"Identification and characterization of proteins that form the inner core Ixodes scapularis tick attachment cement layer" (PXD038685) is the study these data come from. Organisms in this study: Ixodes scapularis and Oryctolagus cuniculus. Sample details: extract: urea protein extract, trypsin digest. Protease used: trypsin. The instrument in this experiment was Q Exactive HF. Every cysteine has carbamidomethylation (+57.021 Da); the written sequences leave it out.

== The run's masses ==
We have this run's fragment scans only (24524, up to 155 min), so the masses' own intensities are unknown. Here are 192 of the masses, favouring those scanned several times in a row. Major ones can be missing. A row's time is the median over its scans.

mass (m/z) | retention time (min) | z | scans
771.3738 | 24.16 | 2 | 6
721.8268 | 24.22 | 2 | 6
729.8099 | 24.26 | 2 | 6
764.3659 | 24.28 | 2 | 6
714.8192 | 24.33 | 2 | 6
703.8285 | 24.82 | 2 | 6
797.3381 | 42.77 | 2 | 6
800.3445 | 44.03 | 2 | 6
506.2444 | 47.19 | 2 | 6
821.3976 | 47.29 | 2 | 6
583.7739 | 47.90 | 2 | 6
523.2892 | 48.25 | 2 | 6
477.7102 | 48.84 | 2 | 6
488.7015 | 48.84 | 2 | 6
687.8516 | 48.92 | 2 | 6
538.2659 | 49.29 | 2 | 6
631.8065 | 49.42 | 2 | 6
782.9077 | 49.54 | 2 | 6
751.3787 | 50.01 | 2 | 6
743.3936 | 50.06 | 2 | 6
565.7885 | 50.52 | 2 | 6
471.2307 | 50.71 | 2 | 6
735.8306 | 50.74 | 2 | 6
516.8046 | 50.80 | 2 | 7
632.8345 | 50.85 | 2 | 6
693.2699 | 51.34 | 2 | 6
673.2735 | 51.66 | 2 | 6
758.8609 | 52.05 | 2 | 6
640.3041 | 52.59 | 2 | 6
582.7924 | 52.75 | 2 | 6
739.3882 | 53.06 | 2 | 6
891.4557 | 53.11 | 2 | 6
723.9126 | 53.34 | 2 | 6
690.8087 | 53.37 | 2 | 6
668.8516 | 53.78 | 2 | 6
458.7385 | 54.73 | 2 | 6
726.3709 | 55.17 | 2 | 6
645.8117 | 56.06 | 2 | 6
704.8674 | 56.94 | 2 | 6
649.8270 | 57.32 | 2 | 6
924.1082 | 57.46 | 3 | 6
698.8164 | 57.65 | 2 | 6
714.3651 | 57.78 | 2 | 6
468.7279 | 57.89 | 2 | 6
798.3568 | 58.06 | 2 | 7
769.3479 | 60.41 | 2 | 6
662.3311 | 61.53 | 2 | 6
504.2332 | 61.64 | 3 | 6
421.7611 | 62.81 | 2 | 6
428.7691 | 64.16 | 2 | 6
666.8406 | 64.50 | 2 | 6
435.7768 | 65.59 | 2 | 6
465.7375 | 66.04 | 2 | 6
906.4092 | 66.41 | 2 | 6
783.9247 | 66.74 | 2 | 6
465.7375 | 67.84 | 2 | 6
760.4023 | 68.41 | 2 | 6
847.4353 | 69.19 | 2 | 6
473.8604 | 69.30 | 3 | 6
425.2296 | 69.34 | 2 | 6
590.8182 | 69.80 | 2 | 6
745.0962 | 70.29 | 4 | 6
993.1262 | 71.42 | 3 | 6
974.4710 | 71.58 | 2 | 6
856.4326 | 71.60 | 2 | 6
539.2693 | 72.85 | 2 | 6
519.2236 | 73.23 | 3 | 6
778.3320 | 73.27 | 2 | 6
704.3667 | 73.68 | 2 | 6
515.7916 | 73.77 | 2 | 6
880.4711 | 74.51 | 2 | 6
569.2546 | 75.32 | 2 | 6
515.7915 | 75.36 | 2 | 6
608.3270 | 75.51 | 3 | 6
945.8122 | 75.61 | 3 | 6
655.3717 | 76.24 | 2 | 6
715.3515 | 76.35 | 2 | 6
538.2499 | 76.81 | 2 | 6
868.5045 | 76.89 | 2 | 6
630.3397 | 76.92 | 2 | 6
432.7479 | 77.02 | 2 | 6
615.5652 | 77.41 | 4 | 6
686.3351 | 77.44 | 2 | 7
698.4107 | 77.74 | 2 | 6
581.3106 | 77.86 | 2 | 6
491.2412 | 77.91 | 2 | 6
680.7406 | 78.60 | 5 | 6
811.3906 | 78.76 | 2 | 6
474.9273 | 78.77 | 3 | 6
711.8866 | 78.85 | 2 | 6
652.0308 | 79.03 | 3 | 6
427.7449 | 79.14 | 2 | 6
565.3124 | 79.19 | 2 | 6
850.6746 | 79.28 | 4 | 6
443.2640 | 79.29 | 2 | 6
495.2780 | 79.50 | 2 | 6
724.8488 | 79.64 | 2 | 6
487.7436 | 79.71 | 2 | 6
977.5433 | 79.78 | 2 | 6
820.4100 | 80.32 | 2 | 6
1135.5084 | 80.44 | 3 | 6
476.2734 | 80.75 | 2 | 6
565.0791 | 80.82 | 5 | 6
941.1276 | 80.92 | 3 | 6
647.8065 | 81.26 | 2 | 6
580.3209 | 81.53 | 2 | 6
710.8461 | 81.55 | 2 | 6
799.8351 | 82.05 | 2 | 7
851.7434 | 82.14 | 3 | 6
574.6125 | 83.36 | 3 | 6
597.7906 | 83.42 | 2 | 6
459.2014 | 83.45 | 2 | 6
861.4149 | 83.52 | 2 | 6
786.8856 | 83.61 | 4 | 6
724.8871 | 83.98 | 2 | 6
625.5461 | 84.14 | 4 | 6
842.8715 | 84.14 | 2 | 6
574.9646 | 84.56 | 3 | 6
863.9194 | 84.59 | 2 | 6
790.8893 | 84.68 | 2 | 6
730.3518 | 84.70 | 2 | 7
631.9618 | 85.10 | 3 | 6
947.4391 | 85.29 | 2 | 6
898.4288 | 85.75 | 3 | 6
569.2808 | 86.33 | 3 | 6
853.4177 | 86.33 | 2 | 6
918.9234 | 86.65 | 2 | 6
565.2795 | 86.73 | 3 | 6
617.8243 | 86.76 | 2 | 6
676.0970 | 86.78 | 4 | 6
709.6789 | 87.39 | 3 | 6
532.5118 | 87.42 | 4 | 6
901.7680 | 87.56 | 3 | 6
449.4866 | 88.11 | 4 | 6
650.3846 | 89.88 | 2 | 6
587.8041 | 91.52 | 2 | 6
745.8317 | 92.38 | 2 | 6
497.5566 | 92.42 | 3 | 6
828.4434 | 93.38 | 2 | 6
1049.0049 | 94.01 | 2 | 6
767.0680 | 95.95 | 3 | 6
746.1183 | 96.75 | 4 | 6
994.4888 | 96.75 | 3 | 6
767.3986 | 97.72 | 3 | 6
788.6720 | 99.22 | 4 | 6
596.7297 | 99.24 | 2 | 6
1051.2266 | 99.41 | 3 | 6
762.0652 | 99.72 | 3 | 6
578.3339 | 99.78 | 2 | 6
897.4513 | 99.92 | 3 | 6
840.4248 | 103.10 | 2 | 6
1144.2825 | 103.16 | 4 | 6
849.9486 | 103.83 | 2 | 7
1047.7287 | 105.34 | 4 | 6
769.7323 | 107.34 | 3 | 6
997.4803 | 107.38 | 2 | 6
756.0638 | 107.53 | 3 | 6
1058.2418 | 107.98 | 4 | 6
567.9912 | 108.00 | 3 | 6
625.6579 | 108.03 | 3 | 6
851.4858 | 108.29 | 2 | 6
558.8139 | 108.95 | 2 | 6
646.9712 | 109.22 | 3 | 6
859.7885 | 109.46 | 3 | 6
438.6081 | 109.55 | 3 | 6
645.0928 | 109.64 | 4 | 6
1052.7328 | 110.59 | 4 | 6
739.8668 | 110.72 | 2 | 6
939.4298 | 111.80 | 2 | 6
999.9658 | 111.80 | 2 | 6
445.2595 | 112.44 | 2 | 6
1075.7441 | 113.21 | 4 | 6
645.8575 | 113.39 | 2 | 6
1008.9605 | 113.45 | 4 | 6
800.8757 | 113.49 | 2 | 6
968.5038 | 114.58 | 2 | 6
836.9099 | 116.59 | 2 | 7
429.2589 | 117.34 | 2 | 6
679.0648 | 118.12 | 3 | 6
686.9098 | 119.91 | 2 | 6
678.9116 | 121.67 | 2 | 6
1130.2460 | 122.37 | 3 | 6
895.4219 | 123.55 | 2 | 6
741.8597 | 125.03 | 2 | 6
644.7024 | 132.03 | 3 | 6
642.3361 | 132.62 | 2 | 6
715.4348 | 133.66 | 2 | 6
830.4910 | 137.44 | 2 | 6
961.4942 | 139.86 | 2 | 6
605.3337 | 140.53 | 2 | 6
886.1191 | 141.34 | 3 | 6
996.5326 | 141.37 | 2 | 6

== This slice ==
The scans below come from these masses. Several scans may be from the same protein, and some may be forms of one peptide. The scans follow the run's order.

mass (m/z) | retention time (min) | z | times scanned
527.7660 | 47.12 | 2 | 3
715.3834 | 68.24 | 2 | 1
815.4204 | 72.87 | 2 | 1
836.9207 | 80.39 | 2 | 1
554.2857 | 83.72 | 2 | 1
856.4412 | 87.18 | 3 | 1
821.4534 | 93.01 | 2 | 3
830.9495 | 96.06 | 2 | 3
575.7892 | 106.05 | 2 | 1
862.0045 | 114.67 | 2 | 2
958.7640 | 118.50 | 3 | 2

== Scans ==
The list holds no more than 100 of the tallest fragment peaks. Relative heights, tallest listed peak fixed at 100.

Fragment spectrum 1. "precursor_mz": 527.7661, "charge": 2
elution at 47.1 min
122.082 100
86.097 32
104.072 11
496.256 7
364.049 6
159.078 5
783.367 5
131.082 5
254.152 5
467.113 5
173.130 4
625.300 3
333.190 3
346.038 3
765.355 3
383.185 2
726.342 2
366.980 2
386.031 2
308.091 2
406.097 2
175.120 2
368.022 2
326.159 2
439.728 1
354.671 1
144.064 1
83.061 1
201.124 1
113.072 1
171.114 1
Labelled peaks: 86.097 (Imm-L/I), 496.256 (y4), 159.078 (b2), 783.367 (y7), 131.082 (a2), 254.152 (b3-18), 625.300 (y5), 333.190 (y3), 765.355 (y7-18), 383.185 (y7-18^2), 726.342 (y6), 175.120 (y1), 439.728 (y8-18^2), 354.671 (y6-18^2)
Ranked matches: {"ASLGTEYSAR": "99%"}

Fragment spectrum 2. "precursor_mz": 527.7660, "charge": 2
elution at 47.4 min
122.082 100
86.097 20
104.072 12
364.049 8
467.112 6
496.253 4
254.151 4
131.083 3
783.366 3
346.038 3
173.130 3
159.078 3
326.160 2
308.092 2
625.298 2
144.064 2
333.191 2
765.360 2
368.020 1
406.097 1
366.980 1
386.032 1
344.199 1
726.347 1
The same precursor as scan 1 and at about the same time. Recurring here: scan 1's b2, y3, y4, y5, y6 and y7.
Labelled peaks: 86.097 (Imm-L/I), 496.253 (y4), 254.151 (b3-18), 131.083 (a2), 783.366 (y7), 159.078 (b2), 625.298 (y5), 333.191 (y3), 765.360 (y7-18), 726.347 (y6)
Ranked matches: {"ASLGTEYSAR": "99%"}

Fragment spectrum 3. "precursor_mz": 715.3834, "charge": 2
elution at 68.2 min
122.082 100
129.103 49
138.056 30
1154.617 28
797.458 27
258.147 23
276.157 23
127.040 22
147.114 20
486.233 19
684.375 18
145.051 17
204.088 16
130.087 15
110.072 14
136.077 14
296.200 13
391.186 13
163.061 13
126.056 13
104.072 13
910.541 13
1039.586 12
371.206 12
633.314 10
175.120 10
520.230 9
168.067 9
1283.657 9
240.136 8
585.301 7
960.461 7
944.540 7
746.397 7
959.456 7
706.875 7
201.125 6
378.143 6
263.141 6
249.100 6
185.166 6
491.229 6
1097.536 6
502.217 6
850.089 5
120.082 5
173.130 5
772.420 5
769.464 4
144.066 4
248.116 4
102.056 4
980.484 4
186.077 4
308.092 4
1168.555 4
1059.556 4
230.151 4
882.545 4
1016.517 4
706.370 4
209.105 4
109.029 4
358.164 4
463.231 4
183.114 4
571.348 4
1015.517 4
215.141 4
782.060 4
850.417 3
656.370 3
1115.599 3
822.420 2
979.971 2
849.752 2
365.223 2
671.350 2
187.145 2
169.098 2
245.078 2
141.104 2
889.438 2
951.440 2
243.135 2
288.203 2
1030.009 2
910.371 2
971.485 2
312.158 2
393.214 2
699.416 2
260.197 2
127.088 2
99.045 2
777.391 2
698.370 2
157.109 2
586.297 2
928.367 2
Labelled peaks: 129.103 (y1-18), 1154.617 (b10), 797.458 (b7), 258.147 (y2-18), 276.157 (y2), 147.114 (y1), 486.233 (b4), 684.375 (b6), 130.087 (y1-17), 391.186 (y3), 910.541 (b8), 1039.586 (b9), 371.206 (b3), 633.314 (y5), 520.230 (y4), 1283.657 (b11), 585.301 (b5), 944.540 (y8), 746.397 (y6), 706.875 (p-17^2), 502.217 (y4-18), 769.464 (a7), 102.056 (Imm-E), 1059.556 (y9), 882.545 (a8), 358.164 (internal IED)
Ranked matches: {"RVDDVVIIEDEK": "99%"}

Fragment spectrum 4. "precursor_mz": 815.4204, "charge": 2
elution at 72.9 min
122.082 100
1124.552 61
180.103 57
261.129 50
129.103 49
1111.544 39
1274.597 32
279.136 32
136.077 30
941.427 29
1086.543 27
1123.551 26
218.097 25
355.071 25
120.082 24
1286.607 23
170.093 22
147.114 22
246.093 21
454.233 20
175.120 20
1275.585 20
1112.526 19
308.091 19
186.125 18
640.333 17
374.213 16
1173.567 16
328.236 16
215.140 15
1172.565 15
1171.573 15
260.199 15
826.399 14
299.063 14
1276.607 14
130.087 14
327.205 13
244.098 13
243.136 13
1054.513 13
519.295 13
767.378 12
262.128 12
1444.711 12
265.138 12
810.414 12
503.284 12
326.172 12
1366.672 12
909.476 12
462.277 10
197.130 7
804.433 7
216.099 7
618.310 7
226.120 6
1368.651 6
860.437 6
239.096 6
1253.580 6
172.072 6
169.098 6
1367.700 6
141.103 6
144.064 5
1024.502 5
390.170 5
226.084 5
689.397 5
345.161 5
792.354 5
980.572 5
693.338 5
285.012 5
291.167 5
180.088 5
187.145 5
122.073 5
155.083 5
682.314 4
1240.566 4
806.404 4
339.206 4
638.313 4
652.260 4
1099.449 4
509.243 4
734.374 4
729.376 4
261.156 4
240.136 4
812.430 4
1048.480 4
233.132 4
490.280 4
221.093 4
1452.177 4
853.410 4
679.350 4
Labelled peaks: 129.103 (y1-18), 1111.544 (y11), 1274.597 (y12), 136.077 (Imm-Y), 941.427 (y9), 147.114 (y1), 454.233 (y4), 186.125 (b2), 640.333 (y6), 826.399 (y8), 130.087 (y1-17), 1054.513 (y10), 519.295 (b5), 1444.711 (y14), 462.277 (internal KGIY), 804.433 (b8), 226.120 (b3-17), 169.098 (b2-17), 689.397 (b7), 291.167 (y3), 806.404 (p-18^2), 339.206 (b4-17)
Ranked matches: {"GKGIYGLDADSVYGSK": "90%"}

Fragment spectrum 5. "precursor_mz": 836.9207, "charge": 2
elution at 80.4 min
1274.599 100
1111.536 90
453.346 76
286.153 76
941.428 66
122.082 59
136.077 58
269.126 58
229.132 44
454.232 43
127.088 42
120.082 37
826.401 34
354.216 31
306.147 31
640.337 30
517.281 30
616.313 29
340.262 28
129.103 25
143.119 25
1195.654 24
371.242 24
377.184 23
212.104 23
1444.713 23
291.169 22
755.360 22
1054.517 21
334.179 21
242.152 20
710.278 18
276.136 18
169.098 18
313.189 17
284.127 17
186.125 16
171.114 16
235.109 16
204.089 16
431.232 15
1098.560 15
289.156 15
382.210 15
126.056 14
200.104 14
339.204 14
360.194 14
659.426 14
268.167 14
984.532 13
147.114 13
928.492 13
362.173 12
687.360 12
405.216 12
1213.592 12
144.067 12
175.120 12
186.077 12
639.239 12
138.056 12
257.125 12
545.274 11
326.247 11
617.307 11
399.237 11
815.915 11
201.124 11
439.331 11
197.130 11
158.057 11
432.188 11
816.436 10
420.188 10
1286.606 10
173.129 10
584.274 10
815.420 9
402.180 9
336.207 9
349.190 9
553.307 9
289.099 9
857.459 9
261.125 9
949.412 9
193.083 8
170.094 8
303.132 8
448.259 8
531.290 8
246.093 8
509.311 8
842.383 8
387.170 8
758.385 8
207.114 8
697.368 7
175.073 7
Compared with scan 4, this peptide measures about 43.00 Da heavier. Shared peaks include scan 4's y4, y6, y8, y9, y10, y11, y12 and y14. Moved by the same mass: scan 4's b2 to 229.132.
Labelled peaks: 1274.599 (y12), 1111.536 (y11), 286.153 (b3), 941.428 (y9), 136.077 (Imm-Y), 269.126 (b3-17), 229.132 (b2), 454.232 (y4), 826.401 (y8), 640.337 (y6), 129.103 (y1-18), 371.242 (a4), 212.104 (b2-17), 1444.713 (y14), 291.169 (y3), 755.360 (y7), 1054.517 (y10), 334.179 (internal GIY), 382.210 (b4-17), 147.114 (y1), 545.274 (b5-17), 399.237 (b4), 553.307 (y5)
Ranked matches: {"GK(+43.01)GIYGLDADSVYGSK": "90%"}

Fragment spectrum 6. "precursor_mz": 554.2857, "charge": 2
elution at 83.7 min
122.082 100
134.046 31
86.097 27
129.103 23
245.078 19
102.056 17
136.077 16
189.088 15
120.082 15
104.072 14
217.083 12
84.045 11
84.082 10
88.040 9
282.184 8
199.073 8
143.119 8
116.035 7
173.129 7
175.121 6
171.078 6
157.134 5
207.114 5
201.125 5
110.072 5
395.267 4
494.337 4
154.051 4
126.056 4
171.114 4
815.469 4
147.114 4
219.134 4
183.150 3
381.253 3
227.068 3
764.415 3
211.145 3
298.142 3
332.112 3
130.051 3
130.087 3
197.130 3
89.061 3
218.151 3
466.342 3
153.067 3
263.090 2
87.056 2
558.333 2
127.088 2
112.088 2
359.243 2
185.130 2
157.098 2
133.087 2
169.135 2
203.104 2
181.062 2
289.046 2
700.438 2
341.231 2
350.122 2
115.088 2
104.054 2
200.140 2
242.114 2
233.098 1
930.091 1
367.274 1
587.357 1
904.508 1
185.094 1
Labelled peaks: 134.046 (y1), 86.097 (Imm-L/I), 245.078 (y2-18), 102.056 (Imm-E), 136.077 (Imm-Y), 84.045 (Imm-E-18), 88.040 (Imm-D), 282.184 (internal PLA), 116.035 (y1-18), 395.267 (internal PLAL), 494.337 (b5), 381.253 (b4), 332.112 (y3-18), 197.130 (b2), 466.342 (a5), 263.090 (y2), 558.333 (internal PLALY), 169.135 (a2), 350.122 (y3)
Ranked matches: {"VPLALYTSED": "99%"}

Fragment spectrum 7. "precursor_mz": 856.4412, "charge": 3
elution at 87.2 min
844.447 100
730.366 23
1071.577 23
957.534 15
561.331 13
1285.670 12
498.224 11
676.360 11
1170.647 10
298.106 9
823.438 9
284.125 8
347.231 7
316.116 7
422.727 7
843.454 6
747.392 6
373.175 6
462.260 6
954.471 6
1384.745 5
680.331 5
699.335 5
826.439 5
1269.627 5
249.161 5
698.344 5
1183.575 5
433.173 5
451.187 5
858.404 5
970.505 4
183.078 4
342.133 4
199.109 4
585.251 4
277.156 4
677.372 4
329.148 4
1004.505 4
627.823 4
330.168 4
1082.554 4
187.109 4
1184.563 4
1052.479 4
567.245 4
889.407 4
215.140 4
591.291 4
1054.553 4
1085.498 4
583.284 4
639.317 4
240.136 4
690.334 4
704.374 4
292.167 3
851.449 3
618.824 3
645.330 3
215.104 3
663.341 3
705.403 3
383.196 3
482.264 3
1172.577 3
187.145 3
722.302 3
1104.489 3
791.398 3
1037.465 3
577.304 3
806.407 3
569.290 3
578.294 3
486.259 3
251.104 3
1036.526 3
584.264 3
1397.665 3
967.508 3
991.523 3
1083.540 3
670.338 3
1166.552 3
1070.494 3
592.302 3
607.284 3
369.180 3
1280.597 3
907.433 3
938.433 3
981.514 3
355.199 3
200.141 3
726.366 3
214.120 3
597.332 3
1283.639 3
Labelled peaks: 844.447 (y8), 730.366 (y7-17), 1071.577 (y10), 957.534 (y9), 561.331 (y5), 1285.670 (y12), 498.224 (internal PADVD), 676.360 (y6), 1170.647 (y11), 298.106 (b3-18), 284.125 (internal PAD), 347.231 (y3), 316.116 (b3), 422.727 (y8^2), 747.392 (y7), 462.260 (y4), 1384.745 (y13), 699.335 (b12^2), 826.439 (y8-18), 249.161 (internal YI-28), 1183.575 (b10), 183.078 (b2-18), 277.156 (internal YI), 329.148 (internal DVN), 330.168 (y6-17^2), 187.109 (internal VD-28), 1052.479 (b9-18), 889.407 (b8-18), 1054.553 (y10-17), 583.284 (b10-18^2), 690.334 (b12-18^2), 292.167 (internal YK), 215.104 (internal VD), 383.196 (internal PADV), 722.302 (b6), 577.304 (y11-17^2), 1397.665 (b12), 1166.552 (b10-17), 1070.494 (b9), 607.284 (b5), 907.433 (b8), 214.120 (internal VN)
Ranked matches: {"EADYKN(+0.98)GKYIVDVNLPADVDSIK": "65%", "anything else": "35%"}

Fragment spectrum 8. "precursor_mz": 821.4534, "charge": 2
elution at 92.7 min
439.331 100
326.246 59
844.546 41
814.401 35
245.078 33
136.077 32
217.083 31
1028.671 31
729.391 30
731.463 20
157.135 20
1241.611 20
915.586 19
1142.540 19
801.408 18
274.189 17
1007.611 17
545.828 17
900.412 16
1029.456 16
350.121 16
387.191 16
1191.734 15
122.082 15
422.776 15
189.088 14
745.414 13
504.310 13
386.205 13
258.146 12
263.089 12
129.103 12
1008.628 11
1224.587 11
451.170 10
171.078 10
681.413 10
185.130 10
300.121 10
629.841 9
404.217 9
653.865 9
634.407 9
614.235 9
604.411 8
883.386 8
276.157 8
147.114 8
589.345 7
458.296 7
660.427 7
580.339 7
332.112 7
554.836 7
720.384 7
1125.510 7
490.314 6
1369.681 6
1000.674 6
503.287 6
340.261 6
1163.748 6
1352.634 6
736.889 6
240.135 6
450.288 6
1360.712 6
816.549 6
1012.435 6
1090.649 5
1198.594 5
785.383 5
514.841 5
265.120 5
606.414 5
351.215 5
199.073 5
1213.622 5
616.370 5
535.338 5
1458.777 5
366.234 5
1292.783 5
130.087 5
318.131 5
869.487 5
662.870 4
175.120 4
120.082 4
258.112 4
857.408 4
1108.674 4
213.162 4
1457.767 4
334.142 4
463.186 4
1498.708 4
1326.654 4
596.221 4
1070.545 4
Against scan 6, this peptide measures about 534.34 Da heavier. The peaks in common include that scan's y2 and y3. Shifted by that mass: that scan's b2 to 731.463 (b7 here), b4 to 915.586 (b9 here), b5 to 1028.671 (b10 here).
Labelled peaks: 844.546 (b8), 245.078 (y2-18), 136.077 (Imm-Y), 1028.671 (b10), 729.391 (y13^2), 731.463 (b7), 157.135 (a2), 915.586 (b9), 350.121 (y3), 1191.734 (b11), 422.776 (b8^2), 263.089 (y2), 451.170 (y4), 681.413 (b13-18^2), 185.130 (b2), 300.121 (internal TSE-18), 634.407 (b6), 614.235 (y5), 458.296 (b9^2), 660.427 (internal PPRVPL), 332.112 (y3-18), 720.384 (y13-18^2), 1000.674 (a10), 450.288 (internal PPRV), 1360.712 (y12), 816.549 (a8), 514.841 (b10^2), 606.414 (a6), 351.215 (internal PPR), 535.338 (b5), 1458.777 (y13 13C), 366.234 (b7^2), 1292.783 (b12), 318.131 (internal TSE), 1457.767 (y13), 596.221 (y5-18)
Ranked matches: {"ALPPRVPLALYTSED": "99%"}

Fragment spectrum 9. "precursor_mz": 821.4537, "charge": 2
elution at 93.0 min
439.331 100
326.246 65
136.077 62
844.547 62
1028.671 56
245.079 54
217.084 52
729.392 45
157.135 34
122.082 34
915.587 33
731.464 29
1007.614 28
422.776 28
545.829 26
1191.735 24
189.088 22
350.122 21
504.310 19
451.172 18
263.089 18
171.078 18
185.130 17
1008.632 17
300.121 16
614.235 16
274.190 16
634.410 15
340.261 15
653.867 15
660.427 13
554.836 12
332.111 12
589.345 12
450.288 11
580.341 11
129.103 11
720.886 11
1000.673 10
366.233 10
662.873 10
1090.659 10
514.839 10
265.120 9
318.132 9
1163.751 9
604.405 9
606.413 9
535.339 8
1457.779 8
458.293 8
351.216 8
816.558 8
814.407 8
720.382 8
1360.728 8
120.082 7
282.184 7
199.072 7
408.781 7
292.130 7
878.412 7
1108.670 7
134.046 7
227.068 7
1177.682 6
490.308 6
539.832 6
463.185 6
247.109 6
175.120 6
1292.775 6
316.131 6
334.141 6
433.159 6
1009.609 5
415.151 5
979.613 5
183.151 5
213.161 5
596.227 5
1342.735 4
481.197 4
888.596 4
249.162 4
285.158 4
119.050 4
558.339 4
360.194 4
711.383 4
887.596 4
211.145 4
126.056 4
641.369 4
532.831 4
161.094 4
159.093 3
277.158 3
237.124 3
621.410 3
Same precursor as scan 8 and at about the same time. Shared peaks include that scan's b12, y2, y3, y4, y5, y12, y13 and y13^2.
Labelled peaks: 136.077 (Imm-Y), 844.547 (b8), 1028.671 (b10), 245.079 (y2-18), 217.084 (internal SE), 729.392 (y13^2), 157.135 (a2), 915.587 (b9), 731.464 (b7), 422.776 (b8^2), 1191.735 (b11), 189.088 (internal TS), 350.122 (y3), 451.172 (y4), 263.089 (y2), 171.078 (internal TS-18), 185.130 (b2), 300.121 (internal TSE-18), 614.235 (y5), 634.410 (b6), 660.427 (internal PPRVPL), 332.111 (y3-18), 450.288 (internal PPRV), 720.886 (y13-17^2), 1000.673 (a10), 366.233 (b7^2), 514.839 (b10^2), 265.120 (internal YT), 318.132 (internal TSE), 606.413 (a6), 535.339 (b5), 1457.779 (y13), 458.293 (b9^2), 351.216 (internal PPR), 816.558 (a8), 720.382 (y13-18^2), 1360.728 (y12), 282.184 (b3), 199.072 (internal SE-18), 134.046 (y1), 247.109 (internal YT-18), 1292.775 (b12), 433.159 (y4-18), 183.151 (internal LP-28), 596.227 (y5-18), 481.197 (internal YTSE), 888.596 (a9 13C), 249.162 (internal LY-28), 887.596 (a9), 211.145 (internal LP), 161.094 (internal TS-28), 277.158 (internal LY), 237.124 (internal YT-28)
Ranked matches: {"ALPPRVPLALYTSED": "99%"}

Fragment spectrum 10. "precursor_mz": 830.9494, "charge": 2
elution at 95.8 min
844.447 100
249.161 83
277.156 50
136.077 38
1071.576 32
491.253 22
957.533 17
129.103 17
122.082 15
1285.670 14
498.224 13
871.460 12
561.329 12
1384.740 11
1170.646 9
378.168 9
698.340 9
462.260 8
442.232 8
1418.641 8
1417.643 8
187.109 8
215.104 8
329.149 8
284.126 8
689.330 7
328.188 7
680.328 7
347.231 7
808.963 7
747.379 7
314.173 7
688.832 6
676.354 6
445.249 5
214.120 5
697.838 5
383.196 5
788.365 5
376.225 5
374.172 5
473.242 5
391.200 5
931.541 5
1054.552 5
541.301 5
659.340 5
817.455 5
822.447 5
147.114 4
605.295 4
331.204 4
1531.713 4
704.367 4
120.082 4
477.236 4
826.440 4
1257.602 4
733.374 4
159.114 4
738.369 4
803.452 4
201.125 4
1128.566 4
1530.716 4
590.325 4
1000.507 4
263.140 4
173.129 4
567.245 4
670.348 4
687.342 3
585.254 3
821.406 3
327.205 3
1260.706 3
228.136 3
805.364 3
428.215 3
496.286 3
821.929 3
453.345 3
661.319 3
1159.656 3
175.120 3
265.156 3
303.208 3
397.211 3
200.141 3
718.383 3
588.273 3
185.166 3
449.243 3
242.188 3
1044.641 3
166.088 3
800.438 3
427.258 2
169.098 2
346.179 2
Labelled peaks: 844.447 (y8), 249.161 (a2), 277.156 (b2), 136.077 (Imm-Y), 1071.576 (y10), 491.253 (b4), 957.533 (y9), 129.103 (y1-18), 1285.670 (y12), 498.224 (internal PADVD), 561.329 (y5), 1384.740 (y13), 1170.646 (y11), 462.260 (y4), 442.232 (internal DVNL), 187.109 (internal VD-28), 215.104 (internal VD), 329.149 (internal DVN), 284.126 (internal PAD), 328.188 (internal IVD), 347.231 (y3), 314.173 (internal VDV), 676.354 (y6), 214.120 (internal VN), 383.196 (internal PADV), 376.225 (b3), 473.242 (b4-18), 1054.552 (y10-17), 817.455 (b7), 147.114 (y1), 704.367 (b6), 826.440 (y8-18), 201.125 (internal SI), 590.325 (b5), 173.129 (internal SI-28), 687.342 (b6-17), 585.254 (internal PADVDS), 327.205 (internal VNL), 228.136 (internal NL), 428.215 (internal VDVN), 397.211 (internal LPAD), 200.141 (internal NL-28), 242.188 (y2-18), 427.258 (internal IVDV), 169.098 (internal PA)
Ranked matches: {"YIVDVNLPADVDSIK": "99%"}

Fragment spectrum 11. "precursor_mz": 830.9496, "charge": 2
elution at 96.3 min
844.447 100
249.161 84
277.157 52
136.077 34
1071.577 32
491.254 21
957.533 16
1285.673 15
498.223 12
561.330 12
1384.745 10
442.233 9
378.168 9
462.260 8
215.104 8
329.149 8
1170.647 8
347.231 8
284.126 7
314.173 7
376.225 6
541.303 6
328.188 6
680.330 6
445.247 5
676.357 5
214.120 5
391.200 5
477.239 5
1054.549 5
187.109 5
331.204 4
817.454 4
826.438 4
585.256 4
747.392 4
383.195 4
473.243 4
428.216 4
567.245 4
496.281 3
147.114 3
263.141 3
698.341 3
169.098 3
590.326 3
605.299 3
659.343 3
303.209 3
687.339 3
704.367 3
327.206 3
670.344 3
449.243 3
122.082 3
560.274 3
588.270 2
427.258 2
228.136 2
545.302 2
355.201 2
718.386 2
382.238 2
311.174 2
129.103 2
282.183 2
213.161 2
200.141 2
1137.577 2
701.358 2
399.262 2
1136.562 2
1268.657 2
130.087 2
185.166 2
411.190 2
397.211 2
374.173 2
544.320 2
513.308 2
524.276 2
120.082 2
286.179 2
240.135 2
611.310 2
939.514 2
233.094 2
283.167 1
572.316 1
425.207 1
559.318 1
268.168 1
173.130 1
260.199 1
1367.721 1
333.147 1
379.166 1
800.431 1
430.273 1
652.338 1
Same precursor as scan 10. Recurring here: scan 10's y5, y6, y8, y9, y10, y11, y12 and y13.
Labelled peaks: 844.447 (y8), 249.161 (a2), 277.157 (b2), 136.077 (Imm-Y), 1071.577 (y10), 491.254 (b4), 957.533 (y9), 1285.673 (y12), 498.223 (internal PADVD), 561.330 (y5), 1384.745 (y13), 442.233 (internal DVNL), 462.260 (y4), 215.104 (internal VD), 329.149 (internal DVN), 1170.647 (y11), 347.231 (y3), 284.126 (internal PAD), 314.173 (internal VDV), 376.225 (b3), 328.188 (internal IVD), 676.357 (y6), 214.120 (internal VN), 1054.549 (y10-17), 187.109 (internal VD-28), 817.454 (b7), 826.438 (y8-18), 585.256 (internal PADVDS), 747.392 (y7), 383.195 (internal PADV), 473.243 (b4-18), 428.216 (internal VDVN), 147.114 (y1), 169.098 (internal PA), 590.326 (b5), 687.339 (b6-17), 704.367 (b6), 327.206 (internal VNL), 427.258 (internal IVDV), 228.136 (internal NL), 129.103 (y1-18), 282.183 (internal LPA), 213.161 (internal IV), 200.141 (internal NL-28), 1268.657 (y12-17), 130.087 (y1-17), 185.166 (internal IV-28), 397.211 (internal LPAD), 939.514 (y9-18), 572.316 (b5-18), 260.199 (y2), 1367.721 (y13-17), 800.431 (b7-17)
Ranked matches: {"YIVDVNLPADVDSIK": "99%"}

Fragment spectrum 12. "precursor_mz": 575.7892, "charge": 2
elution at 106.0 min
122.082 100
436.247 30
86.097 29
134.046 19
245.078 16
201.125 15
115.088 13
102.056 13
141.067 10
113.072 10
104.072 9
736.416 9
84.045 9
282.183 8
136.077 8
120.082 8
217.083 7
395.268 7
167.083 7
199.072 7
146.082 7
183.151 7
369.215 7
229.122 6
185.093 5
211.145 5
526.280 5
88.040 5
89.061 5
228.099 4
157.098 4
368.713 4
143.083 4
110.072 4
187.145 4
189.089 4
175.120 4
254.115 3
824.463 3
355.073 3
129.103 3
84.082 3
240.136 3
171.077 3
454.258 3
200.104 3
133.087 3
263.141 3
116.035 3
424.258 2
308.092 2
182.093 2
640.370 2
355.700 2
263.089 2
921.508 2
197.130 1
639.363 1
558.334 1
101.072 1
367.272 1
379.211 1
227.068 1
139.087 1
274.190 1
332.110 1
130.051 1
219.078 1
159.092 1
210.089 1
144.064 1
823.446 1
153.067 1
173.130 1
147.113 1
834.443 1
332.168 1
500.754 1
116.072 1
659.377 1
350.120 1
Relative to scan 6, the neutral mass is about 43.01 Da heavier. The peaks in common include that scan's y1, y2 and y3. Shifted by that mass: that scan's b2 to 240.136, b4 to 424.258.
Labelled peaks: 86.097 (Imm-L/I), 134.046 (y1), 245.078 (y2-18), 115.088 (a1), 102.056 (Imm-E), 84.045 (Imm-E-18), 282.183 (internal PLA), 136.077 (Imm-Y), 395.268 (internal PLAL), 88.040 (Imm-D), 143.083 (b1), 240.136 (b2), 116.035 (y1-18), 424.258 (b4), 263.089 (y2), 558.334 (internal PLALY), 332.110 (y3-18), 659.377 (internal PLALYT), 350.120 (y3)
Ranked matches: {"(+43.01)-VPLALYTSED": "75%", "anything else": "25%"}

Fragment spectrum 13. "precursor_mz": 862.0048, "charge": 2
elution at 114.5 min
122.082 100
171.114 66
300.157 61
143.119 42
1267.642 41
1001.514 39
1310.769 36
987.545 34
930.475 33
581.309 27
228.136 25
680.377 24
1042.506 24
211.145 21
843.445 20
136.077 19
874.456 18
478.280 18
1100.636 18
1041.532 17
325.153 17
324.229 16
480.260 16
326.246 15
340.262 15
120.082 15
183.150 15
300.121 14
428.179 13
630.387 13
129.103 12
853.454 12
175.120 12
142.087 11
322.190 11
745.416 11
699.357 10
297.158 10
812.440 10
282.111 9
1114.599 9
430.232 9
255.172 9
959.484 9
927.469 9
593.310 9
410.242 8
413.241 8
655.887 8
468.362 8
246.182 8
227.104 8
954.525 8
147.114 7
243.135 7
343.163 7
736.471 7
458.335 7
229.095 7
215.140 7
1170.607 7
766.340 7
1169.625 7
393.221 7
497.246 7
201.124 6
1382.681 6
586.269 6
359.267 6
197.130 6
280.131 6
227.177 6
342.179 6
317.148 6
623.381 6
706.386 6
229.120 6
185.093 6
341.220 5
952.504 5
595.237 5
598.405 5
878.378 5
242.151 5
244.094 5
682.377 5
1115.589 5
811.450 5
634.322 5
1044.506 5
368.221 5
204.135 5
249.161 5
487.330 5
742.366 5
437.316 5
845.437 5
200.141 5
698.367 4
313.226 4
Labelled peaks: 171.114 (b2), 300.157 (b3), 143.119 (a2), 1310.769 (y12), 987.545 (y9), 874.456 (y8), 1100.636 (y10), 324.229 (internal LPL), 340.262 (internal LIL), 630.387 (y6), 129.103 (y1-18), 745.416 (y7), 413.241 (b4), 655.887 (y12^2), 246.182 (y2), 147.114 (y1), 736.471 (b7), 458.335 (y4), 359.267 (y3), 623.381 (b6), 437.316 (internal LPLI)
Ranked matches: {"AVELPLILEDGDVIVK": "99%"}

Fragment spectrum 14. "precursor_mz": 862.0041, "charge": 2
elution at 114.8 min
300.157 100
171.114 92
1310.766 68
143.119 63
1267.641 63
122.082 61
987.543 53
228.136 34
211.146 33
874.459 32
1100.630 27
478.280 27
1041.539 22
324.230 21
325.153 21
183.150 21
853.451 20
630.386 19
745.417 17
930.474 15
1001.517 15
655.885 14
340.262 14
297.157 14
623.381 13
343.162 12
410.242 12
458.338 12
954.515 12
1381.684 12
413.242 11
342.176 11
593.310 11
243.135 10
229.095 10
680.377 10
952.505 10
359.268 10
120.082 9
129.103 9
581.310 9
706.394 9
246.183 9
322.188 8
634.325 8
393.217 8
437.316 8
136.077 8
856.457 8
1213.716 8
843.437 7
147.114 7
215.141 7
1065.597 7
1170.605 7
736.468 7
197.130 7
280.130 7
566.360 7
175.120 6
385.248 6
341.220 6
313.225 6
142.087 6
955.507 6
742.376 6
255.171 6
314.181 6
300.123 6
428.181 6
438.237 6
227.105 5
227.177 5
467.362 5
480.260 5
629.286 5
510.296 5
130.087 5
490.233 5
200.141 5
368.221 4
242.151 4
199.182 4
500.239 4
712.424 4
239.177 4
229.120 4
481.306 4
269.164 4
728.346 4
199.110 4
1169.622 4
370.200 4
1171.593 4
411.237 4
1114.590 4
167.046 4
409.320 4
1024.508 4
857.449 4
Same precursor as scan 13 and at about the same time. The peaks in common include scan 13's y4, y6, y7, y8, y9, y10, y12 and y12^2.
Labelled peaks: 300.157 (b3), 171.114 (b2), 1310.766 (y12), 143.119 (a2), 987.543 (y9), 211.146 (internal LP), 874.459 (y8), 1100.630 (y10), 324.230 (internal LPL), 183.150 (internal LP-28), 630.386 (y6), 745.417 (y7), 655.885 (y12^2), 340.262 (internal LIL), 623.381 (b6), 458.338 (y4), 413.242 (b4), 243.135 (internal EL), 359.268 (y3), 129.103 (y1-18), 246.183 (y2), 437.316 (internal LPLI), 1213.716 (y11), 147.114 (y1), 215.141 (internal EL-28), 736.468 (b7), 566.360 (internal PLILE), 385.248 (a4), 227.177 (internal LI), 510.296 (b5), 130.087 (y1-17), 199.182 (internal LI-28), 712.424 (y13^2), 229.120 (internal VE)
Ranked matches: {"AVELPLILEDGDVIVK": "99%"}

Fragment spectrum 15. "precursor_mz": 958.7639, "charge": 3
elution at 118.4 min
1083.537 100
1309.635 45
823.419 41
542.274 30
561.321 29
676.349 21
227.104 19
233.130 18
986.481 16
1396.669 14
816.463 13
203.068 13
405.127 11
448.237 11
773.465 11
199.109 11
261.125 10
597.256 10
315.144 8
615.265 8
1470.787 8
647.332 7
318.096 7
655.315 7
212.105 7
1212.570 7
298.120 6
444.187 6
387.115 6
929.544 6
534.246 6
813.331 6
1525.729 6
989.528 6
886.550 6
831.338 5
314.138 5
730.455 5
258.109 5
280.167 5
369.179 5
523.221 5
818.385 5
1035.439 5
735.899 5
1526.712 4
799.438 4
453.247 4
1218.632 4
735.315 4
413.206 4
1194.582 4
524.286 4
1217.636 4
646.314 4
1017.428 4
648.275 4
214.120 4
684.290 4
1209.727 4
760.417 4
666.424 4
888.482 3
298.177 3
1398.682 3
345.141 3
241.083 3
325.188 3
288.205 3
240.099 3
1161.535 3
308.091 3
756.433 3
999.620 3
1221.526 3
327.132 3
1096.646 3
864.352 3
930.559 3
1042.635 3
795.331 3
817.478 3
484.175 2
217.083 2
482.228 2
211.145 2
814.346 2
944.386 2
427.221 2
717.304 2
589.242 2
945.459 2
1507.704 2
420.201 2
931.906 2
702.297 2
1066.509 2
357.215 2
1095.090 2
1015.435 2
Labelled peaks: 1083.537 (y8), 1309.635 (y10), 823.419 (y6), 542.274 (y8^2), 561.321 (y4), 676.349 (y5), 227.104 (internal PE), 233.130 (internal PY-28), 986.481 (y7), 1396.669 (y11), 203.068 (b2), 405.127 (b4), 448.237 (y3), 199.109 (internal PE-28), 261.125 (internal PY), 597.256 (b6-18), 315.144 (internal WQ), 615.265 (b6), 318.096 (b3), 655.315 (y10^2), 1212.570 (y9), 444.187 (internal WQE), 387.115 (b4-18), 813.331 (b8-18), 831.338 (b8), 314.138 (internal ESP), 258.109 (internal QE), 280.167 (internal SPL-18), 523.221 (internal PYFD), 818.385 (y13-18^2), 1035.439 (b10), 413.206 (internal DSPL), 1194.582 (y9-18), 646.314 (y10-18^2), 1017.428 (b10-18), 684.290 (b7-18), 298.177 (internal SPL), 345.141 (internal QES), 288.205 (y2), 240.099 (internal QE-18), 1221.526 (b11), 327.132 (internal QES-18), 484.175 (b5-18), 217.083 (internal SE), 211.145 (internal PL), 427.221 (internal PLSE), 1507.704 (y12-18), 702.297 (b7), 1066.509 (y8-17)
Ranked matches: {"SDDSPLSEGFWQESPEPYFDLCLR": "99%"}

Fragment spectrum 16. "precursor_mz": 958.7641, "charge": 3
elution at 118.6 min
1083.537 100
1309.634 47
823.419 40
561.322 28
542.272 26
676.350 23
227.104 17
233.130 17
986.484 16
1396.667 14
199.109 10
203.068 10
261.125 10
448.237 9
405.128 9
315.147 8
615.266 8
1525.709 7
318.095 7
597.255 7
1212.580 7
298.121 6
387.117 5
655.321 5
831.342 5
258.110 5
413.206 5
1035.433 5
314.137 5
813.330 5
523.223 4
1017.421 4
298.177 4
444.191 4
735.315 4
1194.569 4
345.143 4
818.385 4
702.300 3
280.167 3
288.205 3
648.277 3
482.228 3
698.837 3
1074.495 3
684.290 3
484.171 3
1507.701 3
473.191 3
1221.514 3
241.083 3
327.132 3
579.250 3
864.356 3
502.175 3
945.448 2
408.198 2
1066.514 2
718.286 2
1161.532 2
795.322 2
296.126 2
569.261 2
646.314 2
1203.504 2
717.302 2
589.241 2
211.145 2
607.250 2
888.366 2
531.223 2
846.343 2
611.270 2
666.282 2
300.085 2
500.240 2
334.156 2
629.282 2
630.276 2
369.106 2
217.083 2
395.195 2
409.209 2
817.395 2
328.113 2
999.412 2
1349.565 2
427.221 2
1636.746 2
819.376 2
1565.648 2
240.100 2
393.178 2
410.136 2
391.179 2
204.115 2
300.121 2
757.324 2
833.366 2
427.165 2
The same precursor as scan 15 and at about the same time. Recurring here: that scan's y6, y7, y8, y8^2, y9, y10, y10^2 and y11.
Labelled peaks: 1083.537 (y8), 1309.634 (y10), 823.419 (y6), 561.322 (y4), 542.272 (y8^2), 676.350 (y5), 227.104 (internal PE), 233.130 (internal PY-28), 986.484 (y7), 1396.667 (y11), 199.109 (internal PE-28), 203.068 (b2), 261.125 (internal PY), 448.237 (y3), 405.128 (b4), 315.147 (internal WQ), 615.266 (b6), 1525.709 (y12), 318.095 (b3), 597.255 (b6-18), 1212.580 (y9), 387.117 (b4-18), 655.321 (y10^2), 831.342 (b8), 258.110 (internal QE), 413.206 (internal DSPL), 1035.433 (b10), 314.137 (internal ESP), 813.330 (b8-18), 523.223 (internal PYFD), 1017.421 (b10-18), 298.177 (internal SPL), 444.191 (internal WQE), 1194.569 (y9-18), 345.143 (internal QES), 818.385 (y13-18^2), 702.300 (b7), 280.167 (internal SPL-18), 288.205 (y2), 698.837 (y11^2), 684.290 (b7-18), 484.171 (b5-18), 1507.701 (y12-18), 1221.514 (b11), 327.132 (internal QES-18), 408.198 (internal PYF), 1066.514 (y8-17), 296.126 (internal ESP-18), 646.314 (y10-18^2), 1203.504 (b11-18), 211.145 (internal PL), 888.366 (b9), 531.223 (internal WQES), 300.085 (b3-18), 334.156 (internal FW), 217.083 (internal SE), 1349.565 (b12), 427.221 (internal PLSE), 1636.746 (y13-17), 1565.648 (b14), 240.100 (internal QE-18), 391.179 (internal GFW), 300.121 (internal DSP)
Ranked matches: {"SDDSPLSEGFWQESPEPYFDLCLR": "99%"}

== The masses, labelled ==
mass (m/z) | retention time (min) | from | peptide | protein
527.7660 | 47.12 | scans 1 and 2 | ASLGTEYSAR | Putative apolipophorin (A0A4D5RJ09)
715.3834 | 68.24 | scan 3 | RVDDVVIIEDEK | Putative apolipophorin (A0A4D5RJ09)
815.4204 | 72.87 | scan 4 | GKGIYGLDADSVYGSK | a variant or close relative of Putative apolipophorin (A0A4D5RJ09)
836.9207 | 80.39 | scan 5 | GK(+43.01)GIYGLDADSVYGSK | a variant or close relative of Putative apolipophorin (A0A4D5RJ09)
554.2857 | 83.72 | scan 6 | VPLALYTSED | a variant or close relative of Putative apolipophorin (A0A4D5RJ09)
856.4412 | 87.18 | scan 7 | EADYKN(+0.98)GKYIVDVNLPADVDSIK (uncertain) | Putative apolipophorin (A0A4D5RJ09), if the peptide is right
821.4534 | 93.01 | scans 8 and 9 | ALPPRVPLALYTSED | a variant or close relative of Putative apolipophorin (A0A4D5RJ09)
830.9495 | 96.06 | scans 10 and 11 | YIVDVNLPADVDSIK | Putative apolipophorin (A0A4D5RJ09)
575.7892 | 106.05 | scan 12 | (+43.01)-VPLALYTSED (uncertain) | a variant or close relative of Putative apolipophorin (A0A4D5RJ09), if the peptide is right
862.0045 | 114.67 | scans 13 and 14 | AVELPLILEDGDVIVK | Putative apolipophorin (A0A4D5RJ09)
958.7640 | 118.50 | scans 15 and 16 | SDDSPLSEGFWQESPEPYFDLCLR | a variant or close relative of Putative apolipophorin (A0A4D5RJ09)

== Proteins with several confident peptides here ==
- Scans 1, 2, 3, 4, 5, 6, 8, 9, 10, 11, 13, 14, 15 and 16: 8 peptides of Putative apolipophorin (A0A4D5RJ09) or of its close relatives. Scans 7 and 12 may belong here too.